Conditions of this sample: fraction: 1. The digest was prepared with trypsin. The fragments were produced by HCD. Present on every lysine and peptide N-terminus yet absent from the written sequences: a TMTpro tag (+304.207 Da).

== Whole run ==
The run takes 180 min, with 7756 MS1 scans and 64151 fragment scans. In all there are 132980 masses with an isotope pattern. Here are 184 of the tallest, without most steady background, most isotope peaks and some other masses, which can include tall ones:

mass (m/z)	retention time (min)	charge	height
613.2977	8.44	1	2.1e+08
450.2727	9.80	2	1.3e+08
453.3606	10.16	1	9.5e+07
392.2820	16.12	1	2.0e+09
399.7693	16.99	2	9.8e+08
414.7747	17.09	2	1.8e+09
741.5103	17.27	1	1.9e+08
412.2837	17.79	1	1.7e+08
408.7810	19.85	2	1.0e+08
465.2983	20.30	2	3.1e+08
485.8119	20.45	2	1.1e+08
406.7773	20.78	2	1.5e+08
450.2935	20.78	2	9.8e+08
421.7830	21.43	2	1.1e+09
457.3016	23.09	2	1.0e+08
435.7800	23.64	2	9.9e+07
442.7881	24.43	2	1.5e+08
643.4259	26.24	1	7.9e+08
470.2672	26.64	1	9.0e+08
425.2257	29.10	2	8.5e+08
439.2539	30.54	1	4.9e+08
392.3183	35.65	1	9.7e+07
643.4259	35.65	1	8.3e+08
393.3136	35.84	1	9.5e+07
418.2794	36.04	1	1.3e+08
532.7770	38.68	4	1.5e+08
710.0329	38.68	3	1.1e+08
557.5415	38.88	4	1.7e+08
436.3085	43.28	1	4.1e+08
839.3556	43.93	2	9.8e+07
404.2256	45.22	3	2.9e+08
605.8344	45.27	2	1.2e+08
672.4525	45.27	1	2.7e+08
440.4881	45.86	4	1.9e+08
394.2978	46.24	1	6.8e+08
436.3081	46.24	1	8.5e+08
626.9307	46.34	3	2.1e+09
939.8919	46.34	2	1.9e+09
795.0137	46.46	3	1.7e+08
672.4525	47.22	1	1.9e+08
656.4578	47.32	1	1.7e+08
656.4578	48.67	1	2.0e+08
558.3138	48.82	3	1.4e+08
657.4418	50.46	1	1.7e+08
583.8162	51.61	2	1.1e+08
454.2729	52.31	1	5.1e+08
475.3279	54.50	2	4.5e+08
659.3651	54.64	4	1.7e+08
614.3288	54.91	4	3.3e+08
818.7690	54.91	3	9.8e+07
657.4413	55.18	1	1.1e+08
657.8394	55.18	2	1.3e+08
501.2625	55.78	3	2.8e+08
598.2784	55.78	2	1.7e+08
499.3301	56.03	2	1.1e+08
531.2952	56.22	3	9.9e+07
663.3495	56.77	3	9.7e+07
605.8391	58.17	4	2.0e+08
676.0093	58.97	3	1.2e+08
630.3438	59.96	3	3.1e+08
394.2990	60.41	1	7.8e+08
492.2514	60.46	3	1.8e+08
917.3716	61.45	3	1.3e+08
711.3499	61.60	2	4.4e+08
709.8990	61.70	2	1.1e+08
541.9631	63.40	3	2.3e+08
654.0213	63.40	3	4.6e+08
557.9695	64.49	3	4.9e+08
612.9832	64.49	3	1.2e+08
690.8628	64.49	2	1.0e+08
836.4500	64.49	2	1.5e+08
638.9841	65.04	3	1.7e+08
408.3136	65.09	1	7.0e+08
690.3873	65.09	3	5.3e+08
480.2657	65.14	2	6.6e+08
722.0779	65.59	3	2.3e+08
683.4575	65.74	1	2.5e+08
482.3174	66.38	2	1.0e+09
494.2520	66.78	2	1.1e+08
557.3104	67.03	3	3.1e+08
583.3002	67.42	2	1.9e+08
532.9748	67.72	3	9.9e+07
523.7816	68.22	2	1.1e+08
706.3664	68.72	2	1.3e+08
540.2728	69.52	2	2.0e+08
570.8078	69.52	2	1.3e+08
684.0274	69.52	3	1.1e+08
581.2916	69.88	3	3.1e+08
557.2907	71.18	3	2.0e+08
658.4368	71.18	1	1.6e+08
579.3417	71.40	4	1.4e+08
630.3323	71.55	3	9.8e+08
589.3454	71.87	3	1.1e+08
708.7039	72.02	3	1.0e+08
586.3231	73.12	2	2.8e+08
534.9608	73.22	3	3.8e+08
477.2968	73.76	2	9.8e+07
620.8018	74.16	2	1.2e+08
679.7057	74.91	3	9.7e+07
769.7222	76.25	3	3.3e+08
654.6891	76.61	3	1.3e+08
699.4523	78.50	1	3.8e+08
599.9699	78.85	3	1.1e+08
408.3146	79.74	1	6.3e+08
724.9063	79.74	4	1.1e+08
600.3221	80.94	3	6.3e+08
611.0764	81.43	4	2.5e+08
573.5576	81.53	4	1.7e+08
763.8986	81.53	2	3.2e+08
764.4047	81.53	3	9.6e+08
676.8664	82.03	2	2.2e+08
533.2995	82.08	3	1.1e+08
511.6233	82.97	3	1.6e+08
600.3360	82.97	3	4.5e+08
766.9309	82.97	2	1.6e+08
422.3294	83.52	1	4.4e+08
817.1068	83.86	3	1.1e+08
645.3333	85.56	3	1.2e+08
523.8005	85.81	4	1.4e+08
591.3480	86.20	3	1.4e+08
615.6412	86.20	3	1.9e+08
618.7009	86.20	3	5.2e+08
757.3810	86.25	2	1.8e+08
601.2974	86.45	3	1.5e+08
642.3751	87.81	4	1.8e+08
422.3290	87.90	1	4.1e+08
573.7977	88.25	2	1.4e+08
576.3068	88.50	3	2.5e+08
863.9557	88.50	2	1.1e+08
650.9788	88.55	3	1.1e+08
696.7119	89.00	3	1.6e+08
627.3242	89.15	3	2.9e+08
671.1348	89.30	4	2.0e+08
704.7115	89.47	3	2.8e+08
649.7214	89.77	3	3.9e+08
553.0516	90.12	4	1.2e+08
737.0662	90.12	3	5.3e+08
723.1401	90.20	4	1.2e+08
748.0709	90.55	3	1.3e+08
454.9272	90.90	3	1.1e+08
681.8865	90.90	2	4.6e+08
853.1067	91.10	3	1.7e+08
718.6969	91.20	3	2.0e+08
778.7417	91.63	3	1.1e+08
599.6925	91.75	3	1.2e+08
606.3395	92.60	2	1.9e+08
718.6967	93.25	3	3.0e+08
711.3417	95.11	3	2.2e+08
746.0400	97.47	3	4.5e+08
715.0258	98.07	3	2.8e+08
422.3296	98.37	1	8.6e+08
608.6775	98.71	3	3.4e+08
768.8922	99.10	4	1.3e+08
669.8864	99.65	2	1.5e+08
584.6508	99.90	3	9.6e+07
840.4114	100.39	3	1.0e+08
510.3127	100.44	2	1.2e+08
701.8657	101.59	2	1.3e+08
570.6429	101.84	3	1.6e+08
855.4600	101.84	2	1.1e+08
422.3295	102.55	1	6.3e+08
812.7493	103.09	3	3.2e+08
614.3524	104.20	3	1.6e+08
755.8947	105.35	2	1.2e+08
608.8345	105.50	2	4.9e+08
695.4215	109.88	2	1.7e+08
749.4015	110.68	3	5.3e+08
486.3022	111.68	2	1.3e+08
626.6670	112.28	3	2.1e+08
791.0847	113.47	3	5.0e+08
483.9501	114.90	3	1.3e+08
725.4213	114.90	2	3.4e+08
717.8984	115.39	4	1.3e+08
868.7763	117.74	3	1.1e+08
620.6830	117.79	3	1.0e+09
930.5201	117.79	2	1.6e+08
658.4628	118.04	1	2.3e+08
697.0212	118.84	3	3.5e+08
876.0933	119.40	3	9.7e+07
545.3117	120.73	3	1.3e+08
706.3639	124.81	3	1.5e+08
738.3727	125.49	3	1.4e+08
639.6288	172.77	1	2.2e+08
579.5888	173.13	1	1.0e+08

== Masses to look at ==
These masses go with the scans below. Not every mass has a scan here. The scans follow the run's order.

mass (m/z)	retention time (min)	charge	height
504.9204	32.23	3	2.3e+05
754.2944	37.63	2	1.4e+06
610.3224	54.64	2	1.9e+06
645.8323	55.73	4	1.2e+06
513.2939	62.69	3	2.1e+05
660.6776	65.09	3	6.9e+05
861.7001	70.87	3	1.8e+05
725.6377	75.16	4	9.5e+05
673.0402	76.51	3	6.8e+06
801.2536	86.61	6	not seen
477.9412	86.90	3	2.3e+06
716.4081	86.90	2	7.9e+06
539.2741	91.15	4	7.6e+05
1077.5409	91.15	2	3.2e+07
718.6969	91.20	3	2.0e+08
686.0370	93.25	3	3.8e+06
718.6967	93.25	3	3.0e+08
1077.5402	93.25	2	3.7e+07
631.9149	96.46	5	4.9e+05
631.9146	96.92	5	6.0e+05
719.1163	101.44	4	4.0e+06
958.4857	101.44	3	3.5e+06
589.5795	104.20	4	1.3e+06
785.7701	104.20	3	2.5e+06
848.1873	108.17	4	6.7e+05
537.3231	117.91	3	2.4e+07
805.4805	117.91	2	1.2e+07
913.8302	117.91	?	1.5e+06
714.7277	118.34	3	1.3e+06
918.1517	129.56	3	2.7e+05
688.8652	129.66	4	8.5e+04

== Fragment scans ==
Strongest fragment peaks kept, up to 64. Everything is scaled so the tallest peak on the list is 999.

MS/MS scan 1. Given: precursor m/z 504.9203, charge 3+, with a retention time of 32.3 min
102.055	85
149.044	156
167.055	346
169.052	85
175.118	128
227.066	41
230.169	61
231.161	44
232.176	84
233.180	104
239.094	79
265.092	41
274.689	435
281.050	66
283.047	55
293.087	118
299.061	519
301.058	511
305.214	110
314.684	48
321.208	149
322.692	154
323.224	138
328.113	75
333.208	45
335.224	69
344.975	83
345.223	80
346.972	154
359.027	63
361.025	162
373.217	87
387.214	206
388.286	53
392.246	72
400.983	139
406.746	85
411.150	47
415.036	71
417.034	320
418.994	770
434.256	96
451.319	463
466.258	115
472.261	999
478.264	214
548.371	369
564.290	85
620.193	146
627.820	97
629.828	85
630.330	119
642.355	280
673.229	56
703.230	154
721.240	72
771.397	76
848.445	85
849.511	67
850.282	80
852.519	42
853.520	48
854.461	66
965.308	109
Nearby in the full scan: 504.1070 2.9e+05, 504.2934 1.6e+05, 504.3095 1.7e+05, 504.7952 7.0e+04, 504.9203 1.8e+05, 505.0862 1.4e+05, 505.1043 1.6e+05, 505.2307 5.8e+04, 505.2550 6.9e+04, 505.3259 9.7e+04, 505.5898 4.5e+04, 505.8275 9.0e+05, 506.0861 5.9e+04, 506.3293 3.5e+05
Annotation: 102.06: imm(E) | 175.12: y1 | 231.16: b1 2+ | 305.21: tag ion | 322.69: b3-H3PO4 2+ | 345.22: y3 | 387.21: b4-H3PO4 2+ | 472.26: p-H3PO4 3+ | 564.29: b8-H3PO4 2+ | 642.36: y6 | 771.40: y7
Matches:
1. RNS(+79.97)EPAEGLR (75%)
2. something else (25%)

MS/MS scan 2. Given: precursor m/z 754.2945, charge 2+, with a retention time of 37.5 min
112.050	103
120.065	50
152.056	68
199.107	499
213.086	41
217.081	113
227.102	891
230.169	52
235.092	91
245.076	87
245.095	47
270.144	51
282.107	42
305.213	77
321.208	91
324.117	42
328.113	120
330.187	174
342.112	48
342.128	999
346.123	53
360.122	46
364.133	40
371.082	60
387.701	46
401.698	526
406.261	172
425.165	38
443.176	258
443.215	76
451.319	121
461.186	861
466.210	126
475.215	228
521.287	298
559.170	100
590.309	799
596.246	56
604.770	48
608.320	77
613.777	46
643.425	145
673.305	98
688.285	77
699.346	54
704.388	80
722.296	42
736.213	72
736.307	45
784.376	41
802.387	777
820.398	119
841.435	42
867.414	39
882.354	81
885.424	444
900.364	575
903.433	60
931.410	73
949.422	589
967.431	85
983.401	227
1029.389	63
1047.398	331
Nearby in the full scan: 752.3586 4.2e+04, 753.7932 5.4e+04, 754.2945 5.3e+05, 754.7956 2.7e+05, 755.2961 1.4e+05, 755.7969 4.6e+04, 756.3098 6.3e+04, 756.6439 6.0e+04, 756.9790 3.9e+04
Annotation: 120.07: y1 | 199.11: internal PE-CO | 213.09: internal PD | 217.08: y2-H2O | 227.10: internal PE | 235.09: y2 | 245.08: internal ED | 245.10: internal M(+15.99)P | 305.21: tag ion | 324.12: internal PED-H2O | 342.13: internal PED | 346.12: y3-H2O | 360.12: internal PDM(+15.99) | 364.13: y3 | 406.26: b1 | 443.18: y4-H2O | 461.19: y4 | 521.29: b2 | 590.31: b3-H3PO4 | 688.29: b3 | 722.30: p-CH4SO 2+ | 802.39: b5-H3PO4 | 882.35: b5-H2O | 900.36: b5 | 949.42: b6-H3PO4 | 983.40: b6-CH4SO | 1029.39: b6-H2O | 1047.40: b6
Matches:
1. TDS(+79.97)PDM(+15.99)PEDT (98%)

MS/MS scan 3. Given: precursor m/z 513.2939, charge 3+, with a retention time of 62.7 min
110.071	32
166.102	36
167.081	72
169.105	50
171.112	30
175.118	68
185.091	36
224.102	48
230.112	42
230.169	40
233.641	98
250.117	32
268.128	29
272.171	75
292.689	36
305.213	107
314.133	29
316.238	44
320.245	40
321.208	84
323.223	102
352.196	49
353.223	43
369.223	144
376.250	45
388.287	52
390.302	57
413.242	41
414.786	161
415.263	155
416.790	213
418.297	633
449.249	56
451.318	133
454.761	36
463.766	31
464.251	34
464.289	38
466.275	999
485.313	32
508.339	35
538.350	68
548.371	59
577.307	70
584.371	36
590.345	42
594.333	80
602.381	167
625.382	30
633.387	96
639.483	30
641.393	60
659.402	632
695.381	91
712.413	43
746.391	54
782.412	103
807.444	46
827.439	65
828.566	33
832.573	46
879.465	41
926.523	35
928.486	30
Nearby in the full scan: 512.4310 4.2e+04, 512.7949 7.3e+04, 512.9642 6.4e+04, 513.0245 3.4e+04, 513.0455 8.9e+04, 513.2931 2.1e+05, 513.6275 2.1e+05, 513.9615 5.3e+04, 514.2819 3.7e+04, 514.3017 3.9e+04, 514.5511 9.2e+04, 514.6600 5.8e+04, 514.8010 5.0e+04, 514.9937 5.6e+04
Annotation: 167.08: internal PS-H2O | 175.12: y1 | 185.09: internal PS | 230.11: internal TQ | 233.64: y4 2+ | 272.17: y2 | 305.21: tag ion | 352.20: y3-NH3 | 369.22: y3 | 390.30: a1 | 418.30: b1 | 449.25: y4-NH3 | 466.28: y4 | 577.31: y5-NH3 | 584.37: b3-H2O | 594.33: y5 | 602.38: b3 | 641.39: b4-H2O | 659.40: b4 | 695.38: y6 | 782.41: y7 | 879.47: y8 | 926.52: b7-H2O
Matches:
1. LPSGPSTQPPPR (99%)

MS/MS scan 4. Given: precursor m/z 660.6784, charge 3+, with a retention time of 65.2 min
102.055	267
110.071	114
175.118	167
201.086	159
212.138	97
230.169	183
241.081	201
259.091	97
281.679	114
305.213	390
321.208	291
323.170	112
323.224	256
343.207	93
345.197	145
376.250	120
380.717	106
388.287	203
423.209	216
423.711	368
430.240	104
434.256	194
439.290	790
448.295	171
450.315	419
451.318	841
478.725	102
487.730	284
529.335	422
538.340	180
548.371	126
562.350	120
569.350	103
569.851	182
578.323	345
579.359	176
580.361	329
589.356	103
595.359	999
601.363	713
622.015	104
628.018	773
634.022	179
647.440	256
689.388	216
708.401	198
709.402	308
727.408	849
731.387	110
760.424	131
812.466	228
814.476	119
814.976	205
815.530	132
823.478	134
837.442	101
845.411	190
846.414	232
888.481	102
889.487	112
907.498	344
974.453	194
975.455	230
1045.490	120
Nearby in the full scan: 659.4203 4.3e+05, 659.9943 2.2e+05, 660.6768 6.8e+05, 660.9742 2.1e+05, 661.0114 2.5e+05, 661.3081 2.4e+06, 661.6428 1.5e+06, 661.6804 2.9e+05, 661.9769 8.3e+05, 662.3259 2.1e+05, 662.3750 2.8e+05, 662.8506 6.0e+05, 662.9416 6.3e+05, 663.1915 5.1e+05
Annotation: 175.12: y1 | 305.21: tag ion | 343.21: y3 | 376.25: b1 | 430.24: y4 | 439.29: b3-H3PO4 2+ | 578.32: b5-H3PO4 2+ | 628.02: p-H3PO4 3+ | 709.40: y7-H2O | 727.41: y7 | 907.50: y9-H3PO4
Matches:
1. AKS(+79.97)PT(+79.97)PSLSPAR (98%)

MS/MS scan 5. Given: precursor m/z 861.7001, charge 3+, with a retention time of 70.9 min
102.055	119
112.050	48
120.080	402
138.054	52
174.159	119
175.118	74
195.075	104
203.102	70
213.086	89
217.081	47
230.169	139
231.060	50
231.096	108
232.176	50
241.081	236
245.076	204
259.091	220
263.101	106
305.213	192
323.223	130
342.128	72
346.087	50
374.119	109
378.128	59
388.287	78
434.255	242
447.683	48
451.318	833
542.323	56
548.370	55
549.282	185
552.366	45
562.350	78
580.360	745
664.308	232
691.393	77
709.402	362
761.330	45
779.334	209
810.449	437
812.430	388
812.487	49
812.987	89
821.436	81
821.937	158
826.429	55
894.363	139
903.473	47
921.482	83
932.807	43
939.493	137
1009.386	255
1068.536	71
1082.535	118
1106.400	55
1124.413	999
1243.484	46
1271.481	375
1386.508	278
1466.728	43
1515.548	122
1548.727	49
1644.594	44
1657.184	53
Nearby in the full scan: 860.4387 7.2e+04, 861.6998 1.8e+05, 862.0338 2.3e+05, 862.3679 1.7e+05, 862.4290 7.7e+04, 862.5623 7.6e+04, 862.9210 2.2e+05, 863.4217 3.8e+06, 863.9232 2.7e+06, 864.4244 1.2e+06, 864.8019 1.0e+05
Annotation: 102.06: imm(E) | 120.08: imm(F) | 203.10: internal ET-CO | 213.09: internal ET-H2O | 217.08: internal DE-CO | 231.06: internal DD | 231.10: internal ET | 241.08: internal EE-H2O | 245.08: internal DE | 259.09: internal EE | 263.10: internal DF | 305.21: tag ion | 346.09: internal DDD | 374.12: internal DEE | 378.13: internal DDF | 434.26: b1 | 451.32: y1 | 549.28: b2 | 562.35: y2-H2O | 580.36: y2 | 664.31: b3 | 691.39: y3-H2O | 709.40: y3 | 761.33: b4-H2O | 779.33: b4 | 810.45: y4 | 894.36: b5 | 921.48: y5-H2O | 939.49: y5 | 1009.39: b6 | 1068.54: y6 | 1106.40: b7-H2O | 1124.41: b7 | 1243.48: a8 | 1271.48: b8 | 1386.51: b9 | 1515.55: b10 | 1644.59: b11
Matches:
1. EDDDDDDFDEEETEEK (99%)

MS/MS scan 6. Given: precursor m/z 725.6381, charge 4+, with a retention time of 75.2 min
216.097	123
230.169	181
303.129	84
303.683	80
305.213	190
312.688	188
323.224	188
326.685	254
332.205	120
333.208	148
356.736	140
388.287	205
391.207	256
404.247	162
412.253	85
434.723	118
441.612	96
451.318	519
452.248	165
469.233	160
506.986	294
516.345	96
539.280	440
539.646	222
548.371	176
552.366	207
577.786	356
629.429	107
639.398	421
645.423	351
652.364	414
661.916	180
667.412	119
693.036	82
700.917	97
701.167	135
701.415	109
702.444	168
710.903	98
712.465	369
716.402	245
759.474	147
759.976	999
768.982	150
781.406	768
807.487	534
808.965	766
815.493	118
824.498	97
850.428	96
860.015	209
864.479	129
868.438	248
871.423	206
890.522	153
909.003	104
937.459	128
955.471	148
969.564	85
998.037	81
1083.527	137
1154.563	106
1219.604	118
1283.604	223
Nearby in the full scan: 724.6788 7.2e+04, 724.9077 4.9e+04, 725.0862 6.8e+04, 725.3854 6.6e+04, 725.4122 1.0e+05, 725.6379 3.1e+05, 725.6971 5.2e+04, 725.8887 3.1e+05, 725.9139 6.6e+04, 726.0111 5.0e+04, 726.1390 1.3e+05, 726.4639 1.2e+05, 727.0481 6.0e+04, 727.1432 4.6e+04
Annotation: 216.10: internal SQ | 303.13: internal SSQ | 305.21: tag ion | 404.25: y5 2+ | 451.32: y1 | 452.25: b1 | 539.28: b2 | 539.65: y9 3+ | 552.37: y2 | 629.43: internal PVK | 639.40: y3 | 652.36: b3 | 661.92: y7-H3PO4 2+ | 710.90: y7 2+ | 759.98: y9-H3PO4 2+ | 781.41: b4 | 807.49: y5 | 808.97: y9 2+ | 824.50: y10-H3PO4 2+ | 850.43: b5-H2O | 860.02: y11-H3PO4 2+ | 864.48: y10-H2O 2+ | 868.44: b5 | 890.52: y6-H3PO4 | 909.00: y11 2+ | 937.46: b6-H2O | 955.47: b6 | 998.04: b13-H3PO4 2+ | 1083.53: b7 | 1154.56: b8 | 1219.60: b9-CH4SO | 1283.60: b9
Matches:
1. M(+15.99)SLESSQAEPVKT(+79.97)PASTK (99%)

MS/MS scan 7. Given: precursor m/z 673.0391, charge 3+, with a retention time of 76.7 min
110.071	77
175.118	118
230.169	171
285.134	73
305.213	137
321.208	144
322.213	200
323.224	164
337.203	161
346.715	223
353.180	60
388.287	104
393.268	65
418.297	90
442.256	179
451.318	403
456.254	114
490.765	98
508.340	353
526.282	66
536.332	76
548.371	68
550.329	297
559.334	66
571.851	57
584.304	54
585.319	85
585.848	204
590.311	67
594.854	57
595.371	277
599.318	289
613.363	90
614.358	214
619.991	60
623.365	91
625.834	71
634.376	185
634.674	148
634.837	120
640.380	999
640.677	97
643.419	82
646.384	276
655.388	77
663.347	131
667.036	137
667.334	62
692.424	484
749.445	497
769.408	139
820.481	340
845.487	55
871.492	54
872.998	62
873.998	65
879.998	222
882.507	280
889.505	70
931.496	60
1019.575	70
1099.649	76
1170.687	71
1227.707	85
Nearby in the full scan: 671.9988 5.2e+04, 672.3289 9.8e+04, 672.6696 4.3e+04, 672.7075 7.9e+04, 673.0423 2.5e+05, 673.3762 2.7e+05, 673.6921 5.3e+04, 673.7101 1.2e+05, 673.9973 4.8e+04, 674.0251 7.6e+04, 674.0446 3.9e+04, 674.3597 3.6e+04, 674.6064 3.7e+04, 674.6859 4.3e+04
Annotation: 305.21: tag ion | 322.21: b3-H3PO4 2+ | 346.72: y4 2+ | 451.32: y1 | 456.25: b5 2+ | 490.77: b6-H2O 2+ | 508.34: y2 | 526.28: b7-H2O 2+ | 550.33: b8-H3PO4 2+ | 585.85: b9-H3PO4 2+ | 590.31: b8-H2O 2+ | 595.37: y3 | 599.32: b8 2+ | 614.36: b10-H3PO4 2+ | 625.83: b9-H2O 2+ | 634.84: b9 2+ | 640.38: p-H3PO4 3+ | 643.42: b3-H3PO4 | 663.35: b10 2+ | 667.04: p-H2O 3+ | 692.42: y4 | 749.45: y5 | 820.48: y6 | 1019.58: y8 | 1099.65: b8-H3PO4 | 1170.69: b9-H3PO4 | 1227.71: b10-H3PO4
Matches:
1. RLS(+79.97)GLSAQAGPSGK (95%)

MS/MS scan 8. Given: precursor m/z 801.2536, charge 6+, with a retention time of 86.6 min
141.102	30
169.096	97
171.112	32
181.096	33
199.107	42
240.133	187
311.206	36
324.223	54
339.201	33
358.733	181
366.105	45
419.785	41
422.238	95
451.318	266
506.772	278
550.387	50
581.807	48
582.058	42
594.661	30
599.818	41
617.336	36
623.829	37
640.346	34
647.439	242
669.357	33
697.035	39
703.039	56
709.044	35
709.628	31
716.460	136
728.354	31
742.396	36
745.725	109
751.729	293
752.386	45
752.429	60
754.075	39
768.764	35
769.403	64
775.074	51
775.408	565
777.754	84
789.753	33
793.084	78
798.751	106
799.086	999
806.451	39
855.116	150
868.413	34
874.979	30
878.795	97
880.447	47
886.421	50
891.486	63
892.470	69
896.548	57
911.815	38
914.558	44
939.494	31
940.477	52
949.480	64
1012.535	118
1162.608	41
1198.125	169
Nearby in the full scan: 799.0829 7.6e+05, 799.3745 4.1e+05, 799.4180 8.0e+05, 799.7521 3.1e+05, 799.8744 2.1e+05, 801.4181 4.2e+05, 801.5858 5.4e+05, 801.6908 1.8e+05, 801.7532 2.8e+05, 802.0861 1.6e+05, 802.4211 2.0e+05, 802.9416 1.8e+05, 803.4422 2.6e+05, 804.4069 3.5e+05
Annotation: 141.10: internal AP-CO | 169.10: internal AP | 171.11: internal AV | 181.10: internal PT-H2O | 199.11: internal PT | 240.13: internal AAP | 324.22: y3 2+ | 339.20: internal PAAV | 358.73: y4-H3PO4 2+ | 366.11: internal PTS(+79.97) | 419.79: b2 2+ | 451.32: y1 | 506.77: y6 2+ | 550.39: y2 | 617.34: b12 3+ | 647.44: y3 | 709.04: b15 3+ | 716.46: y4-H3PO4 | 751.73: b16 3+ | 775.41: b17 3+ | 799.09: b18 3+ | 806.45: b10 2+ | 855.12: b20 3+ | 874.98: b11 2+ | 878.80: b21 3+ | 911.82: b22 3+ | 914.56: y6-H3PO4 | 940.48: y15-H2O 2+ | 949.48: y15 2+ | 1012.54: y6 | 1162.61: b17 2+ | 1198.13: b18 2+
Matches:
1. TKPM(+15.99)ASVSNAHTSSTQAAPAAVTAPTLSSNQGTPTS(+79.97)PVK (90%)

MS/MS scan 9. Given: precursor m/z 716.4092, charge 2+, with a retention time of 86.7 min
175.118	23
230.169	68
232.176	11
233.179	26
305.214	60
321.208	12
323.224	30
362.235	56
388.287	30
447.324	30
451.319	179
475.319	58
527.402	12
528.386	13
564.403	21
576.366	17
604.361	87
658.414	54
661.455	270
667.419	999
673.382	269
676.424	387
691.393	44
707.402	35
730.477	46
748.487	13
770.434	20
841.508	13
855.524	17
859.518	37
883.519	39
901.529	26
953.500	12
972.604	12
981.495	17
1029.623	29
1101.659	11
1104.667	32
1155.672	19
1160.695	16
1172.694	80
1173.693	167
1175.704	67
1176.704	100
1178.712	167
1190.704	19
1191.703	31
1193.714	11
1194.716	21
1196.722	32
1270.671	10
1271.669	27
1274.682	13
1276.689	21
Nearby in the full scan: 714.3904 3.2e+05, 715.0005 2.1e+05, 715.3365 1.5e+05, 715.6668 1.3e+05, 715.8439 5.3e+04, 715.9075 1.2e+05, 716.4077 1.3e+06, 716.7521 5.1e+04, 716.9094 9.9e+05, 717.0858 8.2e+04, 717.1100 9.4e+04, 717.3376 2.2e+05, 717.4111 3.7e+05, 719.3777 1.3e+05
Annotation: 305.21: tag ion | 362.24: b1 | 447.32: a2 | 451.32: y1 | 475.32: b2 | 564.40: y2 | 576.37: a3 | 604.36: b3 | 661.46: y3 | 667.42: p-H3PO4 2+ | 673.38: b4-H3PO4 | 707.40: p-H2O 2+ | 730.48: y4-H3PO4 | 770.43: b5-H3PO4 | 859.52: y5-H3PO4 | 883.52: b6-H3PO4 | 953.50: a6 | 972.60: y6-H3PO4 | 981.50: b6
Matches:
1. GLES(+79.97)PLK (99%)

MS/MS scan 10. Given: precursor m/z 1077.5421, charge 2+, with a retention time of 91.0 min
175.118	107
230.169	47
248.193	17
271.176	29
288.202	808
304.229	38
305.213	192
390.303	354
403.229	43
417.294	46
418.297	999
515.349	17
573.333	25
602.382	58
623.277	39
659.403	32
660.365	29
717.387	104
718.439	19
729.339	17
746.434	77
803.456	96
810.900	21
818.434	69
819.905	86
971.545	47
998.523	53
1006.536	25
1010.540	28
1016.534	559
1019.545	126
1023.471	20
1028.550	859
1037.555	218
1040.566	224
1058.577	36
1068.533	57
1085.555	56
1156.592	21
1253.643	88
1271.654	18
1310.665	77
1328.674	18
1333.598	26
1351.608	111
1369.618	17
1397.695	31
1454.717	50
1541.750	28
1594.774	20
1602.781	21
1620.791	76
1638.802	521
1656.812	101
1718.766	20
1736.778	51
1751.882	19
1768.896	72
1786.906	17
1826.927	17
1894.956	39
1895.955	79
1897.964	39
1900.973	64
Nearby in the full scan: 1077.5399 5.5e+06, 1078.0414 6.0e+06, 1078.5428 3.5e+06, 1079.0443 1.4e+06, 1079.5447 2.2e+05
Annotation: 175.12: y1 | 271.18: y2-NH3 | 288.20: y2 | 305.21: tag ion | 390.30: a1 | 403.23: y3 | 418.30: b1 | 515.35: b2 | 573.33: y5 | 602.38: b3 | 659.40: b4 | 660.37: y6 | 717.39: y7 | 718.44: a5 | 746.43: b5 | 803.46: b6 | 818.43: y8 | 819.91: y18-H3PO4 2+ | 971.55: b8 | 998.52: y10-H2O | 1016.53: y10 | 1028.55: p-H3PO4 2+ | 1040.57: b9-H3PO4 | 1068.53: p-H2O 2+ | 1085.56: y11-H3PO4 | 1156.59: y12-H3PO4 | 1253.64: y13-H3PO4 | 1310.67: y14-H3PO4 | 1397.70: y15-H3PO4 | 1454.72: y16-H3PO4 | 1541.75: y17-H3PO4 | 1638.80: y18-H3PO4 | 1718.77: y18-H2O | 1736.78: y18 | 1768.90: b17-H3PO4
Matches:
1. LPSGSGPAS(+79.97)PTTGSAVDIR (95%)

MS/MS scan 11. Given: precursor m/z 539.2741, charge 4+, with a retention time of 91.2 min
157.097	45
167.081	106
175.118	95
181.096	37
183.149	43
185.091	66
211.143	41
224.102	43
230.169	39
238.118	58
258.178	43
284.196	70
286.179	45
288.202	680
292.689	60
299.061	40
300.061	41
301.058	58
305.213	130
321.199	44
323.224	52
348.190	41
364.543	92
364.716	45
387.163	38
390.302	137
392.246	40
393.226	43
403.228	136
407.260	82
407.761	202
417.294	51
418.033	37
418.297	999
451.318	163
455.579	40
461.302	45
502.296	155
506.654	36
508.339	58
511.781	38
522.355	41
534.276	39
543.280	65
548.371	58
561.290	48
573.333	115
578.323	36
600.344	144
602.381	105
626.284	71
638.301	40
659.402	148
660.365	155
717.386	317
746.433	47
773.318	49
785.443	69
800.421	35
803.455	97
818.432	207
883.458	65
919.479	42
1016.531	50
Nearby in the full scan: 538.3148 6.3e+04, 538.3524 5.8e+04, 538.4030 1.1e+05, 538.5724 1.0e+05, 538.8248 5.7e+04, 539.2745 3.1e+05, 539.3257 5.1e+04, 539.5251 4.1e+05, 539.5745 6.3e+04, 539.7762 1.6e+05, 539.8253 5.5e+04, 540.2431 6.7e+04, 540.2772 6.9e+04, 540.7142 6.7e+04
Same neutral mass as scan 10, at another charge and at about the same time. The peaks in common include scan 10's y1, y2, y3, y5, y6, y7, y8 and y10.
Annotation: 157.10: internal PS-CO | 167.08: internal PS-H2O | 175.12: y1 | 185.09: internal PS | 288.20: y2 | 305.21: tag ion | 390.30: a1 | 403.23: y3 | 418.30: b1 | 502.30: y4 | 543.28: y11-H3PO4 2+ | 573.33: y5 | 602.38: b3 | 659.40: b4 | 660.37: y6 | 717.39: y7 | 746.43: b5 | 785.44: b6-H2O | 800.42: y8-H2O | 803.46: b6 | 818.43: y8 | 919.48: y9 | 1016.53: y10
Matches:
1. LPSGSGPAS(+79.97)PTTGSAVDIR (98%)

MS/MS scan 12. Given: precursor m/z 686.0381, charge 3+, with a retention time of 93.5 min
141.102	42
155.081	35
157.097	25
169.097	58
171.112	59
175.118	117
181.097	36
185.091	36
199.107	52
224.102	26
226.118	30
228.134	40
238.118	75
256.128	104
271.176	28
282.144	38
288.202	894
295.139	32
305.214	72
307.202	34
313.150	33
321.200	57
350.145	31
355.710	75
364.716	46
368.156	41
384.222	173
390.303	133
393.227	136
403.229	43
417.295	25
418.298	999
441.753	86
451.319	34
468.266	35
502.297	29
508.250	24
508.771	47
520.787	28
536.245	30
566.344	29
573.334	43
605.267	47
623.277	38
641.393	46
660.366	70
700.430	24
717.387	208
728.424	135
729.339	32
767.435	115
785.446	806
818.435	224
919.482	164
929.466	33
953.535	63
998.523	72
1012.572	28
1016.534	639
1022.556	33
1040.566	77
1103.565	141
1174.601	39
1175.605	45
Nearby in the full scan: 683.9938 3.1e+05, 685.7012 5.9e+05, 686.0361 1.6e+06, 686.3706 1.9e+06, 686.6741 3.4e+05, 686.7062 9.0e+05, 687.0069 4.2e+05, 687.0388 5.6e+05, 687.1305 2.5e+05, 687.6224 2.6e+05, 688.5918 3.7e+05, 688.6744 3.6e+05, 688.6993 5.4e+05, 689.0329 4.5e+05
Relative to scan 11, this peptide measures about 97.97 Da lighter. The peaks in common include that scan's y3, y4, y5, y6, y7, y8, y9 and y10.
Annotation: 141.10: internal PA-CO | 155.08: internal GP | 157.10: internal SP-CO | 169.10: internal PA | 171.11: internal AV | 175.12: y1 | 181.10: internal PT-H2O | 185.09: internal SP | 199.11: internal PT | 224.10: internal PS(-18.01)G | 226.12: internal GPA | 238.12: internal PAS-H2O | 256.13: internal PAS | 271.18: y2-NH3 | 288.20: y2 | 305.21: tag ion | 313.15: internal SGPA | 368.16: internal PS(-18.01)GSG | 390.30: a1 | 403.23: y3 | 418.30: b1 | 502.30: y4 | 508.77: y10 2+ | 573.33: y5 | 641.39: b4 | 660.37: y6 | 700.43: a5 | 717.39: y7 | 728.42: b5 | 767.44: b6-H2O | 785.45: b6 | 818.44: y8 | 919.48: y9 | 953.54: b8 | 998.52: y10-H2O | 1012.57: a9 | 1016.53: y10 | 1022.56: b9-H2O | 1040.57: b9 | 1103.57: y11 | 1174.60: y12 | 1175.61: y12 M+1
Matches:
1. LPS(-18.01)GSGPASPTTGSAVDIR (80%)
2. LPSGS(-18.01)GPASPTTGSAVDIR (5%)
3. something else (15%)

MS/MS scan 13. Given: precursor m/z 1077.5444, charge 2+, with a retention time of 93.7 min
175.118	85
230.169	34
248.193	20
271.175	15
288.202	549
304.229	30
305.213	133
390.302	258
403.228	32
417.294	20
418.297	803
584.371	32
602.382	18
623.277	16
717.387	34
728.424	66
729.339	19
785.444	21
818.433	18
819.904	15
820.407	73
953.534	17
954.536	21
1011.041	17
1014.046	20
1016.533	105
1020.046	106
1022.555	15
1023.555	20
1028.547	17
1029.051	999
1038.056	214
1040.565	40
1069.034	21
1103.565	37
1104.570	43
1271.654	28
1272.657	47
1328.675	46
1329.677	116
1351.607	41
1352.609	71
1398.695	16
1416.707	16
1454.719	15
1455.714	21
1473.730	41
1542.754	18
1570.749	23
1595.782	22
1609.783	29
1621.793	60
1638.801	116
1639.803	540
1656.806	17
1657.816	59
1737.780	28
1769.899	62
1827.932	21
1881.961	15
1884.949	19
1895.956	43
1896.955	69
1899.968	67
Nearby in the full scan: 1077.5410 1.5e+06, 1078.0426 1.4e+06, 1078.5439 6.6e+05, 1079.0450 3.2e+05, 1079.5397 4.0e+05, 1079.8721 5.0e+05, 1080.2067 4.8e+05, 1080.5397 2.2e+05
The same precursor as scan 10, but 3 min later. A modification may sit on another residue here, which would move the fragments between the two sites. The peaks in common include that scan's b1, b3, y1, y2, y3, y7, y8 and y10.
Annotation: 175.12: y1 | 271.18: y2-NH3 | 288.20: y2 | 305.21: tag ion | 390.30: a1 | 403.23: y3 | 418.30: b1 | 584.37: b3-H2O | 602.38: b3 | 717.39: y7 | 728.42: b5-H3PO4 | 785.44: b6-H3PO4 | 818.43: y8 | 819.90: y18-H3PO4 2+ | 953.53: b8-H3PO4 | 1016.53: y10 | 1028.55: p-H3PO4 2+ | 1040.57: b9-H3PO4 | 1069.03: p-NH3 2+ | 1103.57: y11 | 1104.57: y11 M+1 | 1271.65: y13 | 1328.68: y14 | 1454.72: y16-H3PO4 | 1455.71: y16-H3PO4 M+1 | 1638.80: y18-H3PO4
Matches:
1. LPSGS(+79.97)GPASPTTGSAVDIR (90%)
2. LPS(+79.97)GSGPASPTTGSAVDIR (10%)

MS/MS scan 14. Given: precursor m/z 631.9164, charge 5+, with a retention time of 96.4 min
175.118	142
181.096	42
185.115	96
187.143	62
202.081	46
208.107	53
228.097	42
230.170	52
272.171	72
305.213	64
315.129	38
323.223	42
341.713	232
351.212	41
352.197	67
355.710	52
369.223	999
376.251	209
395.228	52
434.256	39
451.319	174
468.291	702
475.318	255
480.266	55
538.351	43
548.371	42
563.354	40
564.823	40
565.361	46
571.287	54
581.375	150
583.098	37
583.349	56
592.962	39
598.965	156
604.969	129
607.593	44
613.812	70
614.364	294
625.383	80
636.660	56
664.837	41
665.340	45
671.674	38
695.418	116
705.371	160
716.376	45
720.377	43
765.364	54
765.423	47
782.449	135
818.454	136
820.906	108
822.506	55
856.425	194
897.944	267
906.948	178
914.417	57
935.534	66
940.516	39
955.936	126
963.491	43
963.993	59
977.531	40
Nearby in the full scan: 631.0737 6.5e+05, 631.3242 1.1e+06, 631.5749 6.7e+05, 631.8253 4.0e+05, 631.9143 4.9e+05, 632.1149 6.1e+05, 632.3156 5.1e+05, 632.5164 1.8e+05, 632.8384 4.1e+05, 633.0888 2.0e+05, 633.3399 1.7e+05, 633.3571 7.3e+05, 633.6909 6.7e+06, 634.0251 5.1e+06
Annotation: 175.12: y1 | 185.12: y3 2+ | 202.08: internal SN | 272.17: y2 | 305.21: tag ion | 351.21: y3-H2O | 352.20: y3-NH3 | 369.22: y3 | 376.25: b1 | 468.29: y4 | 475.32: b2 | 581.38: y5 | 695.42: y6 | 765.42: y7-NH3 | 782.45: y7 | 914.42: b15 2+ | 940.52: y9 | 955.94: b16-H2O 2+
Matches:
1. AVSS(+79.97)PPTS(+79.97)PRPGSAATISSSASNIVPPR (20%)
2. AVS(+79.97)S(+79.97)PPTSPRPGSAATISSSASNIVPPR (20%)
3. AVSS(+79.97)PPTSPRPGS(+79.97)AATISSSASNIVPPR (10%)
4. AVSS(+79.97)PPTSPRPGSAATISS(+79.97)SASNIVPPR (5%)
5. something else (45%)

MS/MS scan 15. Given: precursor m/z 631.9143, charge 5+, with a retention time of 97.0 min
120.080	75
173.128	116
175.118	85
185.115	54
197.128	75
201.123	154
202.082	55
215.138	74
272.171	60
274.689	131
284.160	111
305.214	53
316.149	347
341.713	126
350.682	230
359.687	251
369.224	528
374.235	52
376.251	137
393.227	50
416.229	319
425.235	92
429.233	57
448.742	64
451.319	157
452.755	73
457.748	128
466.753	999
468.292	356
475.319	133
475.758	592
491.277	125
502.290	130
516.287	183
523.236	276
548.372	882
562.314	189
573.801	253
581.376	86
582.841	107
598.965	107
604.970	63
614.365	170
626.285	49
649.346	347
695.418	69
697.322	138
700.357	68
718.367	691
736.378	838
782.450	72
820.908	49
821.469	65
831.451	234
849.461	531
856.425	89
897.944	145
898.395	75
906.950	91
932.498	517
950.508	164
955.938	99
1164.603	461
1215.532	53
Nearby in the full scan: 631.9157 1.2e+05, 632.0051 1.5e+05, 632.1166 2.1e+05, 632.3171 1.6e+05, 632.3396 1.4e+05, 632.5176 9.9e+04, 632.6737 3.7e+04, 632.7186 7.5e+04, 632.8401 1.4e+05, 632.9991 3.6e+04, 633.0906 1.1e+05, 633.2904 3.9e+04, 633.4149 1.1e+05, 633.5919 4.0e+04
Annotation: 175.12: y1 | 185.12: y3 2+ | 272.17: y2 | 305.21: tag ion | 369.22: y3 | 376.25: b1 | 468.29: y4 | 475.32: b2 | 581.38: y5 | 695.42: y6 | 782.45: y7 | 955.94: b16-H2O 2+
Matches:
1. AVS(+79.97)S(+79.97)PPTSPRPGSAATISSSASNIVPPR (20%)
2. AVSS(+79.97)PPTS(+79.97)PRPGSAATISSSASNIVPPR (10%)
3. AVSS(+79.97)PPTSPRPGSAATIS(+79.97)SSASNIVPPR (10%)
4. AVSS(+79.97)PPTSPRPGSAATISS(+79.97)SASNIVPPR (10%)
5. something else (50%)

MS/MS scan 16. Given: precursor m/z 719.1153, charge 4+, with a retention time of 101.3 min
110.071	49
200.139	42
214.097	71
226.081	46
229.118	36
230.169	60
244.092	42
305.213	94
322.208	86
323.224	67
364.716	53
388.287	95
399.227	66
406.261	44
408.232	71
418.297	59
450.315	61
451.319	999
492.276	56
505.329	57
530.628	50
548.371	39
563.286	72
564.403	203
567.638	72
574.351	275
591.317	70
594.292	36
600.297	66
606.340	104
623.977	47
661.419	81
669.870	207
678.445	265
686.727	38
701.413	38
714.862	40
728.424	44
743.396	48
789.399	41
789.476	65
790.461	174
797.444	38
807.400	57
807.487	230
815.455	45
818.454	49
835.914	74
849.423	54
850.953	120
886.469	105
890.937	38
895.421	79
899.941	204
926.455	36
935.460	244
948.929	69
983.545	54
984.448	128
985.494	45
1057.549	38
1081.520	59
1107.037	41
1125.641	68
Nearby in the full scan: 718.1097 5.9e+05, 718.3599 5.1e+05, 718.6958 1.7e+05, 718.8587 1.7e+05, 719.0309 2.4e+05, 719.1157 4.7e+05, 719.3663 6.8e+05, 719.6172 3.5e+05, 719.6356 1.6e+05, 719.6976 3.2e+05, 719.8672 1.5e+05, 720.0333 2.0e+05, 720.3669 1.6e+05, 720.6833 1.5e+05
Annotation: 110.07: imm(H) | 226.08: internal EN-H2O | 229.12: internal VE | 244.09: internal EN | 305.21: tag ion | 406.26: b1 | 451.32: y1 | 505.33: b2 | 564.40: y2 | 574.35: b3-H3PO4 | 661.42: y3-NH3 | 678.45: y3 | 714.86: p-NH3 4+ | 728.42: b5-H3PO4 | 789.48: y4-H2O | 790.46: y4-NH3 | 807.40: b13-H3PO4 2+ | 807.49: y4 | 815.46: b6-H3PO4 | 835.91: b14-H3PO4 2+ | 895.42: b6-H2O | 899.94: b15-H3PO4 2+ | 935.46: b16-H3PO4 2+ | 948.93: b15 2+ | 984.45: b16 2+ | 1081.52: b8-H3PO4
Matches:
1. TVS(+79.97)PGSVS(+79.97)PIHGQGQAVENLK (99%)

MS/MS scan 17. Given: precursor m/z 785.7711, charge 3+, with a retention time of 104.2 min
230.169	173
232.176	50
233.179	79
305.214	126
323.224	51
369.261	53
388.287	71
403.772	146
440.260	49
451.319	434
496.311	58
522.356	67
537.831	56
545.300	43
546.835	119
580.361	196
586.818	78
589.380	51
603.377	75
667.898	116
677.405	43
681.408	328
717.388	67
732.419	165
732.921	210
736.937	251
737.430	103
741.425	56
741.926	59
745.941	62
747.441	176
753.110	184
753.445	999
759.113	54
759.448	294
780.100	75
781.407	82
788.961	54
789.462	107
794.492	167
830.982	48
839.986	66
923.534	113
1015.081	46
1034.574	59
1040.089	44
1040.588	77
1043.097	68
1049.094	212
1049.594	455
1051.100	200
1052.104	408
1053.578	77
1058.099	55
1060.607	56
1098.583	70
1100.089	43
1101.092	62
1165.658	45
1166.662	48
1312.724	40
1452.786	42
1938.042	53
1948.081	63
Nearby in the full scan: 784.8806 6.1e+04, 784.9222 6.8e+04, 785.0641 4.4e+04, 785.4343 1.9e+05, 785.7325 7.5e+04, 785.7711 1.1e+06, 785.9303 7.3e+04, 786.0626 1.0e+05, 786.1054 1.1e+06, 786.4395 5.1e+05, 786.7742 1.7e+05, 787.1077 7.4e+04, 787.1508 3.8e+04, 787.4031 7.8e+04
Annotation: 305.21: tag ion | 369.26: b1 2+ | 403.77: b2-H3PO4 2+ | 451.32: y1 | 496.31: b5-H3PO4 2+ | 545.30: b5 2+ | 546.84: b6-H3PO4 2+ | 580.36: y2 | 586.82: b6-H2O 2+ | 603.38: b7-H3PO4 2+ | 667.90: b8-H3PO4 2+ | 681.41: y3 | 717.39: y11-H2O 2+ | 732.42: b9-H3PO4 2+ | 732.92: b9-H3PO4 2+ M+1 | 753.11: p-H3PO4 3+ | 780.10: p-NH3 3+ | 781.41: b9 2+ | 788.96: b10-H3PO4 2+ | 794.49: y4 | 923.53: y5 | 1034.57: y6-H2O | 1165.66: y7 | 1166.66: y7 M+1
Matches:
1. KS(+79.97)GGATIEELTEK (98%)

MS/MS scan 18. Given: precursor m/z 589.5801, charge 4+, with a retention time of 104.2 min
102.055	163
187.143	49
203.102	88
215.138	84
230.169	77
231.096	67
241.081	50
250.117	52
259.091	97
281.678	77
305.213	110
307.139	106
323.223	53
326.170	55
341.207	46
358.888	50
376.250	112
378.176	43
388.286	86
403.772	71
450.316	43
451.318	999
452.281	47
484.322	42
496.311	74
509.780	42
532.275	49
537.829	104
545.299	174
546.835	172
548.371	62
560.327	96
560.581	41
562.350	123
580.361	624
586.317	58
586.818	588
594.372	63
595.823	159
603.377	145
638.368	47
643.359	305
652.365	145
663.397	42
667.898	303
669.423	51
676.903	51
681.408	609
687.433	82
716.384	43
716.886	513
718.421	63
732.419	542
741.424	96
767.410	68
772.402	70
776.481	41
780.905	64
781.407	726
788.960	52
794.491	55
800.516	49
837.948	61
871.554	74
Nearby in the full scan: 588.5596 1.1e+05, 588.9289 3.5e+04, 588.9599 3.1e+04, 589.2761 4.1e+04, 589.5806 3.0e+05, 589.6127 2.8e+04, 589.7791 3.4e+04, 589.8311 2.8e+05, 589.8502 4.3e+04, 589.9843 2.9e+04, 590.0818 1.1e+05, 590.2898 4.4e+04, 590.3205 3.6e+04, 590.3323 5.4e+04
Same neutral mass as scan 17, at another charge and at about the same time. Recurring here: scan 17's b5 2+, b9 2+, y1, y2, y3 and y4.
Annotation: 102.06: imm(E) | 187.14: internal TI-CO | 203.10: internal TE-CO | 215.14: internal TI | 231.10: internal TE | 241.08: internal EE-H2O | 259.09: internal EE | 281.68: y2-H2O 2+ | 305.21: tag ion | 341.21: y3 2+ | 403.77: b2-H3PO4 2+ | 451.32: y1 | 496.31: b5-H3PO4 2+ | 509.78: b4 2+ | 545.30: b5 2+ | 546.84: b6-H3PO4 2+ | 562.35: y2-H2O | 580.36: y2 | 586.82: b6-H2O 2+ | 595.82: b6 2+ | 603.38: b7-H3PO4 2+ | 643.36: b7-H2O 2+ | 652.37: b7 2+ | 663.40: y3-H2O | 667.90: b8-H3PO4 2+ | 681.41: y3 | 716.89: b8 2+ | 732.42: b9-H3PO4 2+ | 772.40: b9-H2O 2+ | 776.48: y4-H2O | 781.41: b9 2+ | 788.96: b10-H3PO4 2+ | 794.49: y4 | 837.95: b10 2+
Matches:
1. KS(+79.97)GGATIEELTEK (99%)

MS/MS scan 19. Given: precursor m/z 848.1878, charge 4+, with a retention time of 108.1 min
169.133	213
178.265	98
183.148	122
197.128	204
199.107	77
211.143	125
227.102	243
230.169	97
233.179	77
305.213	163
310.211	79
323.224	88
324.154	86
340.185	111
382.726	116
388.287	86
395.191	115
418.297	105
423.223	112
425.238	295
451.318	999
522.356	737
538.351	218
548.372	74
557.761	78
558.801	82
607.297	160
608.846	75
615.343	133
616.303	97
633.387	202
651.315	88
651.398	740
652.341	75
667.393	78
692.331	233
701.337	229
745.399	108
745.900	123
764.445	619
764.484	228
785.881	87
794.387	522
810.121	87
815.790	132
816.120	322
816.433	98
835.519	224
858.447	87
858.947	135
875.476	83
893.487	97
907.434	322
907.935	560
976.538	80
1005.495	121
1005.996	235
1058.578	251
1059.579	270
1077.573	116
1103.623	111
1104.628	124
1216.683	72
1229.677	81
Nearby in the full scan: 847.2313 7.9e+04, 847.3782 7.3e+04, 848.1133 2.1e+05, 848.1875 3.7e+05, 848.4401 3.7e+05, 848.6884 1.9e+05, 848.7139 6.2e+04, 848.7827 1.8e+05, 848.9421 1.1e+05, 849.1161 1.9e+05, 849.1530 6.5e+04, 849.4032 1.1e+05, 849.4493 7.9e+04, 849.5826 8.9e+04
Annotation: 305.21: tag ion | 310.21: internal PVI | 324.15: internal PEP | 395.19: internal PAPE | 423.22: internal PEPV | 425.24: internal PVID | 451.32: y1 | 522.36: y2 | 633.39: y3-H2O | 651.40: y3 | 701.34: b10-H2O 2+ | 745.40: b12-H3PO4 2+ | 745.90: b12-H3PO4 2+ M+1 | 764.48: y4 | 794.39: b12 2+ | 835.52: y5 | 858.45: b14-H3PO4 2+ | 858.95: b14-H3PO4 2+ M+1 | 907.43: b14 2+ | 907.94: b14 2+ M+1 | 1005.50: b16 2+ | 1006.00: b16 2+ M+1
Matches:
1. RSSTSQTVST(+79.97)PAPEPVIDSTEAIEAK (30%)
2. RSSTSQT(+79.97)VSTPAPEPVIDSTEAIEAK (15%)
3. RSSTS(+79.97)QTVSTPAPEPVIDSTEAIEAK (15%)
4. RSSTSQTVS(+79.97)TPAPEPVIDSTEAIEAK (10%)
5. something else (30%)

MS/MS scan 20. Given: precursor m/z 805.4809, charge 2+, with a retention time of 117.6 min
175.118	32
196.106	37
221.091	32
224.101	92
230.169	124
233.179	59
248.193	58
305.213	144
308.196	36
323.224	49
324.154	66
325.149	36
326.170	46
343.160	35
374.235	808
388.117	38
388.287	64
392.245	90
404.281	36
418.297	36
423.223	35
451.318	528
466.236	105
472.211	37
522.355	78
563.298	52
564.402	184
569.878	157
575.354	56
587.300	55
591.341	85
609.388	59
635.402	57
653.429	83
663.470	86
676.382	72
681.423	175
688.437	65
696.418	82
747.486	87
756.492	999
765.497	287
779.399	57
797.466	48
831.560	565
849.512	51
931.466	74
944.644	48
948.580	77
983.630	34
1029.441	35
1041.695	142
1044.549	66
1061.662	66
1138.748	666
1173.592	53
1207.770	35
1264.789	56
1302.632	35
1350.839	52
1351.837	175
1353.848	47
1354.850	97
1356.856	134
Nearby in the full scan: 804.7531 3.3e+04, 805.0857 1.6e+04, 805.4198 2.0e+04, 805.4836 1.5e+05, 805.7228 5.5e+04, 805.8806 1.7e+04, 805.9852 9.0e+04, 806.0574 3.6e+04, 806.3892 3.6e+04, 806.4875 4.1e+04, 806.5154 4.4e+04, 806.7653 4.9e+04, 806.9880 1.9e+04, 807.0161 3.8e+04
Annotation: 305.21: tag ion | 308.20: internal PPL | 451.32: y1 | 472.21: b1 | 564.40: y2 | 569.88: y8 2+ | 575.35: internal PPLPAV | 663.47: y3 | 681.42: b4-H3PO4 | 756.49: p-H3PO4 2+ | 779.40: b4 | 831.56: y5 | 849.51: b6-H3PO4 | 944.64: y6 | 948.58: b7-H3PO4 | 1041.70: y7 | 1061.66: b8-H3PO4 | 1138.75: y8
Matches:
1. S(+79.97)PPLPAVIK (90%)

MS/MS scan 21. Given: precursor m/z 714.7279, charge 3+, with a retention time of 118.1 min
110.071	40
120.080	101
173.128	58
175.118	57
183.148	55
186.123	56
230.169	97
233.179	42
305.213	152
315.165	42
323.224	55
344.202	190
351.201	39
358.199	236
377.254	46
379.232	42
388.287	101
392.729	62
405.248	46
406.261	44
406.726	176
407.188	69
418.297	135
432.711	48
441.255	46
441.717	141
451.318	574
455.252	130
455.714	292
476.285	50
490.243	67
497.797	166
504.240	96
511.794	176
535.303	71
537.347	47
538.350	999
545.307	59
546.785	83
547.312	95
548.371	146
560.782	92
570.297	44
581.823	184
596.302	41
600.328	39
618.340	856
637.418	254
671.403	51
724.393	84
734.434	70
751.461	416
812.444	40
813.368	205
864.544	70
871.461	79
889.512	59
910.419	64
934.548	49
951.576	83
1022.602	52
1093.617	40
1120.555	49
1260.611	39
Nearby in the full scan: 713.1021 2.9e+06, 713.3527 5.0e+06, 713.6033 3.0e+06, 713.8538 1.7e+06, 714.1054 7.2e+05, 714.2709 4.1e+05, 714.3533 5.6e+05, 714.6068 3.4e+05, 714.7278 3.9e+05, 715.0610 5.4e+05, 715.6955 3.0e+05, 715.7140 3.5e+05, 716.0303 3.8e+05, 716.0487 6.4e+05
Annotation: 305.21: tag ion | 315.17: internal SLN | 379.23: internal PPLA | 405.25: internal PPPL | 406.26: b1 | 451.32: y1 | 476.29: internal PPPLA | 535.30: b2 | 538.35: y2 | 618.34: b3-H3PO4 | 637.42: y3 | 734.43: y4-NH3 | 751.46: y4 | 812.44: b5-H3PO4 | 813.37: b4 | 864.54: y5 | 910.42: b5 | 934.55: y6-NH3 | 951.58: y6 | 1093.62: b8-H3PO4 | 1120.56: b7 | 1260.61: b9-H2O
Matches:
1. TET(+79.97)PPPLASLNVSK (99%)

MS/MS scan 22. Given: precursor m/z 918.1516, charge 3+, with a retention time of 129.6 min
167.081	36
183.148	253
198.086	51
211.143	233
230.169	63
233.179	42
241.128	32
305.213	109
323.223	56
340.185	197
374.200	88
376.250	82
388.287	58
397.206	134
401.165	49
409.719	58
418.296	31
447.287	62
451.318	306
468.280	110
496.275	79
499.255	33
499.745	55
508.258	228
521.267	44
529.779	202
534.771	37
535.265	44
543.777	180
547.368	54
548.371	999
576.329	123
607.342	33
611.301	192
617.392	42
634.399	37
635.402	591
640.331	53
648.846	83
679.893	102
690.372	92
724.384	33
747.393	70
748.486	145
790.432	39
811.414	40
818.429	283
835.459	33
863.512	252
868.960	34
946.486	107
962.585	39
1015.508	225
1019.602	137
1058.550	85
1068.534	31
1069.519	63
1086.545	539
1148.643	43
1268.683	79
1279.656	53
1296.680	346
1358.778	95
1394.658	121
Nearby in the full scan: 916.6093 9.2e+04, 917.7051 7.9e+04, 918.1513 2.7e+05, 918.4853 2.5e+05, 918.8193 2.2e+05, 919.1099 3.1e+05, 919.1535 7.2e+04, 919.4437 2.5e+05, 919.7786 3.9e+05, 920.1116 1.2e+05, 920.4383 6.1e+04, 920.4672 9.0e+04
Annotation: 183.15: internal PL-CO | 211.14: internal PL | 305.21: tag ion | 340.19: internal PLE | 376.25: b1 | 397.21: internal PLEG | 401.17: internal EGVD | 447.29: b2 | 451.32: y1 | 496.28: internal PLEGV | 548.37: y2 | 576.33: b3 | 607.34: internal PLPLEG | 611.30: internal PLEGVD | 617.39: y3-H2O | 635.40: y3 | 679.89: y10 2+ | 690.37: b4 | 747.39: b5 | 748.49: y4 | 790.43: a6 | 818.43: b6 | 863.51: y5 | 946.49: b7 | 962.59: y6 | 1015.51: b8-H3PO4 | 1019.60: y7 | 1086.55: b9-H3PO4 | 1148.64: y8 | 1296.68: b11-H3PO4 | 1358.78: y10 | 1394.66: b11
Matches:
1. AAENGAQS(+79.97)APLPLEGVDISPK (99%)

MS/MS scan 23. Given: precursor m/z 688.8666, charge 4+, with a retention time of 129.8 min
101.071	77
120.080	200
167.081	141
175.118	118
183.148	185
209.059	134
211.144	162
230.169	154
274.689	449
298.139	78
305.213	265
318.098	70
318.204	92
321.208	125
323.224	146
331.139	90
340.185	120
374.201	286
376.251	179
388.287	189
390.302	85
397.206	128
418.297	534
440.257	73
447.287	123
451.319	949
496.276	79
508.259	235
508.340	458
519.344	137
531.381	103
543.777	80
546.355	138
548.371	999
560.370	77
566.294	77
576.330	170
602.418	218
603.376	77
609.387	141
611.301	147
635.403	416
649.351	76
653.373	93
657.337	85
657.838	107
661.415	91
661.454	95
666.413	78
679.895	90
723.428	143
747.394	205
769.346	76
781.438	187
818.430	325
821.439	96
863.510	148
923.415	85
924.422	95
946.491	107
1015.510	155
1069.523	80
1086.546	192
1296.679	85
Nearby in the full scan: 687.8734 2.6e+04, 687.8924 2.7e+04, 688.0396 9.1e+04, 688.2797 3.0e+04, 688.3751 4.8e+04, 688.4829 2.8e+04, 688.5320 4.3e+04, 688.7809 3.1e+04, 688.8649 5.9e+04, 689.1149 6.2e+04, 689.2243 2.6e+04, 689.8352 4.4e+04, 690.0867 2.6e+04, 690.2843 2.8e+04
Same neutral mass as scan 22, in a different charge state and at about the same time. Shared peaks include that scan's b5, b6, b7, y1, y2, y3, y5 and y10 2+.
Annotation: 101.07: imm(Q) | 183.15: internal PL-CO | 211.14: internal PL | 274.69: y2 2+ | 305.21: tag ion | 318.20: y3 2+ | 340.19: internal PLE | 376.25: b1 | 397.21: internal PLEG | 447.29: b2 | 451.32: y1 | 496.28: internal PLEGV | 548.37: y2 | 576.33: b3 | 611.30: internal PLEGVD | 635.40: y3 | 679.90: y10 2+ | 747.39: b5 | 818.43: b6 | 863.51: y5 | 946.49: b7 | 1015.51: b8-H3PO4 | 1086.55: b9-H3PO4 | 1296.68: b11-H3PO4
Matches:
1. AAENGAQS(+79.97)APLPLEGVDISPK (99%)

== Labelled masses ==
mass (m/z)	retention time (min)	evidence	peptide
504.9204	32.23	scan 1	RNS(+79.97)EPAEGLR (uncertain)
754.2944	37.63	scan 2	TDS(+79.97)PDM(+15.99)PEDT
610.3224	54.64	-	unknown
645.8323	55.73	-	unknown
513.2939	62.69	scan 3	LPSGPSTQPPPR
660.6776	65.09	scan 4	AKS(+79.97)PT(+79.97)PSLSPAR
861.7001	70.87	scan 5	EDDDDDDFDEEETEEK
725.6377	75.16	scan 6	M(+15.99)SLESSQAEPVKT(+79.97)PASTK
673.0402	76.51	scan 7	RLS(+79.97)GLSAQAGPSGK
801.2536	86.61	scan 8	TKPM(+15.99)ASVSNAHTSSTQAAPAAVTAPTLSSNQGTPTS(+79.97)PVK
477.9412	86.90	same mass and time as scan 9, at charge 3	GLES(+79.97)PLK
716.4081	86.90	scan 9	GLES(+79.97)PLK
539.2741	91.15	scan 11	LPSGSGPAS(+79.97)PTTGSAVDIR
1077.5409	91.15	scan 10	LPSGSGPAS(+79.97)PTTGSAVDIR
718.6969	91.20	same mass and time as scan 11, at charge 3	LPSGSGPAS(+79.97)PTTGSAVDIR
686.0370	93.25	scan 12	LPS(-18.01)GSGPASPTTGSAVDIR (site uncertain)
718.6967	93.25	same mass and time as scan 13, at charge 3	LPSGS(+79.97)GPASPTTGSAVDIR (site uncertain)
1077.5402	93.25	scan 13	LPSGS(+79.97)GPASPTTGSAVDIR (site uncertain)
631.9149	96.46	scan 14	AVSS(+79.97)PPTS(+79.97)PRPGSAATISSSASNIVPPR (only a guess)
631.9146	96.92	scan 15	AVS(+79.97)S(+79.97)PPTSPRPGSAATISSSASNIVPPR (only a guess)
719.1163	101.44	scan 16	TVS(+79.97)PGSVS(+79.97)PIHGQGQAVENLK
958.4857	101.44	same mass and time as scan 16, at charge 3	TVS(+79.97)PGSVS(+79.97)PIHGQGQAVENLK
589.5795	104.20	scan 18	KS(+79.97)GGATIEELTEK
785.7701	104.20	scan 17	KS(+79.97)GGATIEELTEK
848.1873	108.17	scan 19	RSSTSQTVST(+79.97)PAPEPVIDSTEAIEAK (only a guess)
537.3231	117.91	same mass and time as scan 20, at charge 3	S(+79.97)PPLPAVIK
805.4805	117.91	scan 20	S(+79.97)PPLPAVIK
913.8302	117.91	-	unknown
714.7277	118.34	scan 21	TET(+79.97)PPPLASLNVSK
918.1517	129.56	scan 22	AAENGAQS(+79.97)APLPLEGVDISPK
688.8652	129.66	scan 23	AAENGAQS(+79.97)APLPLEGVDISPK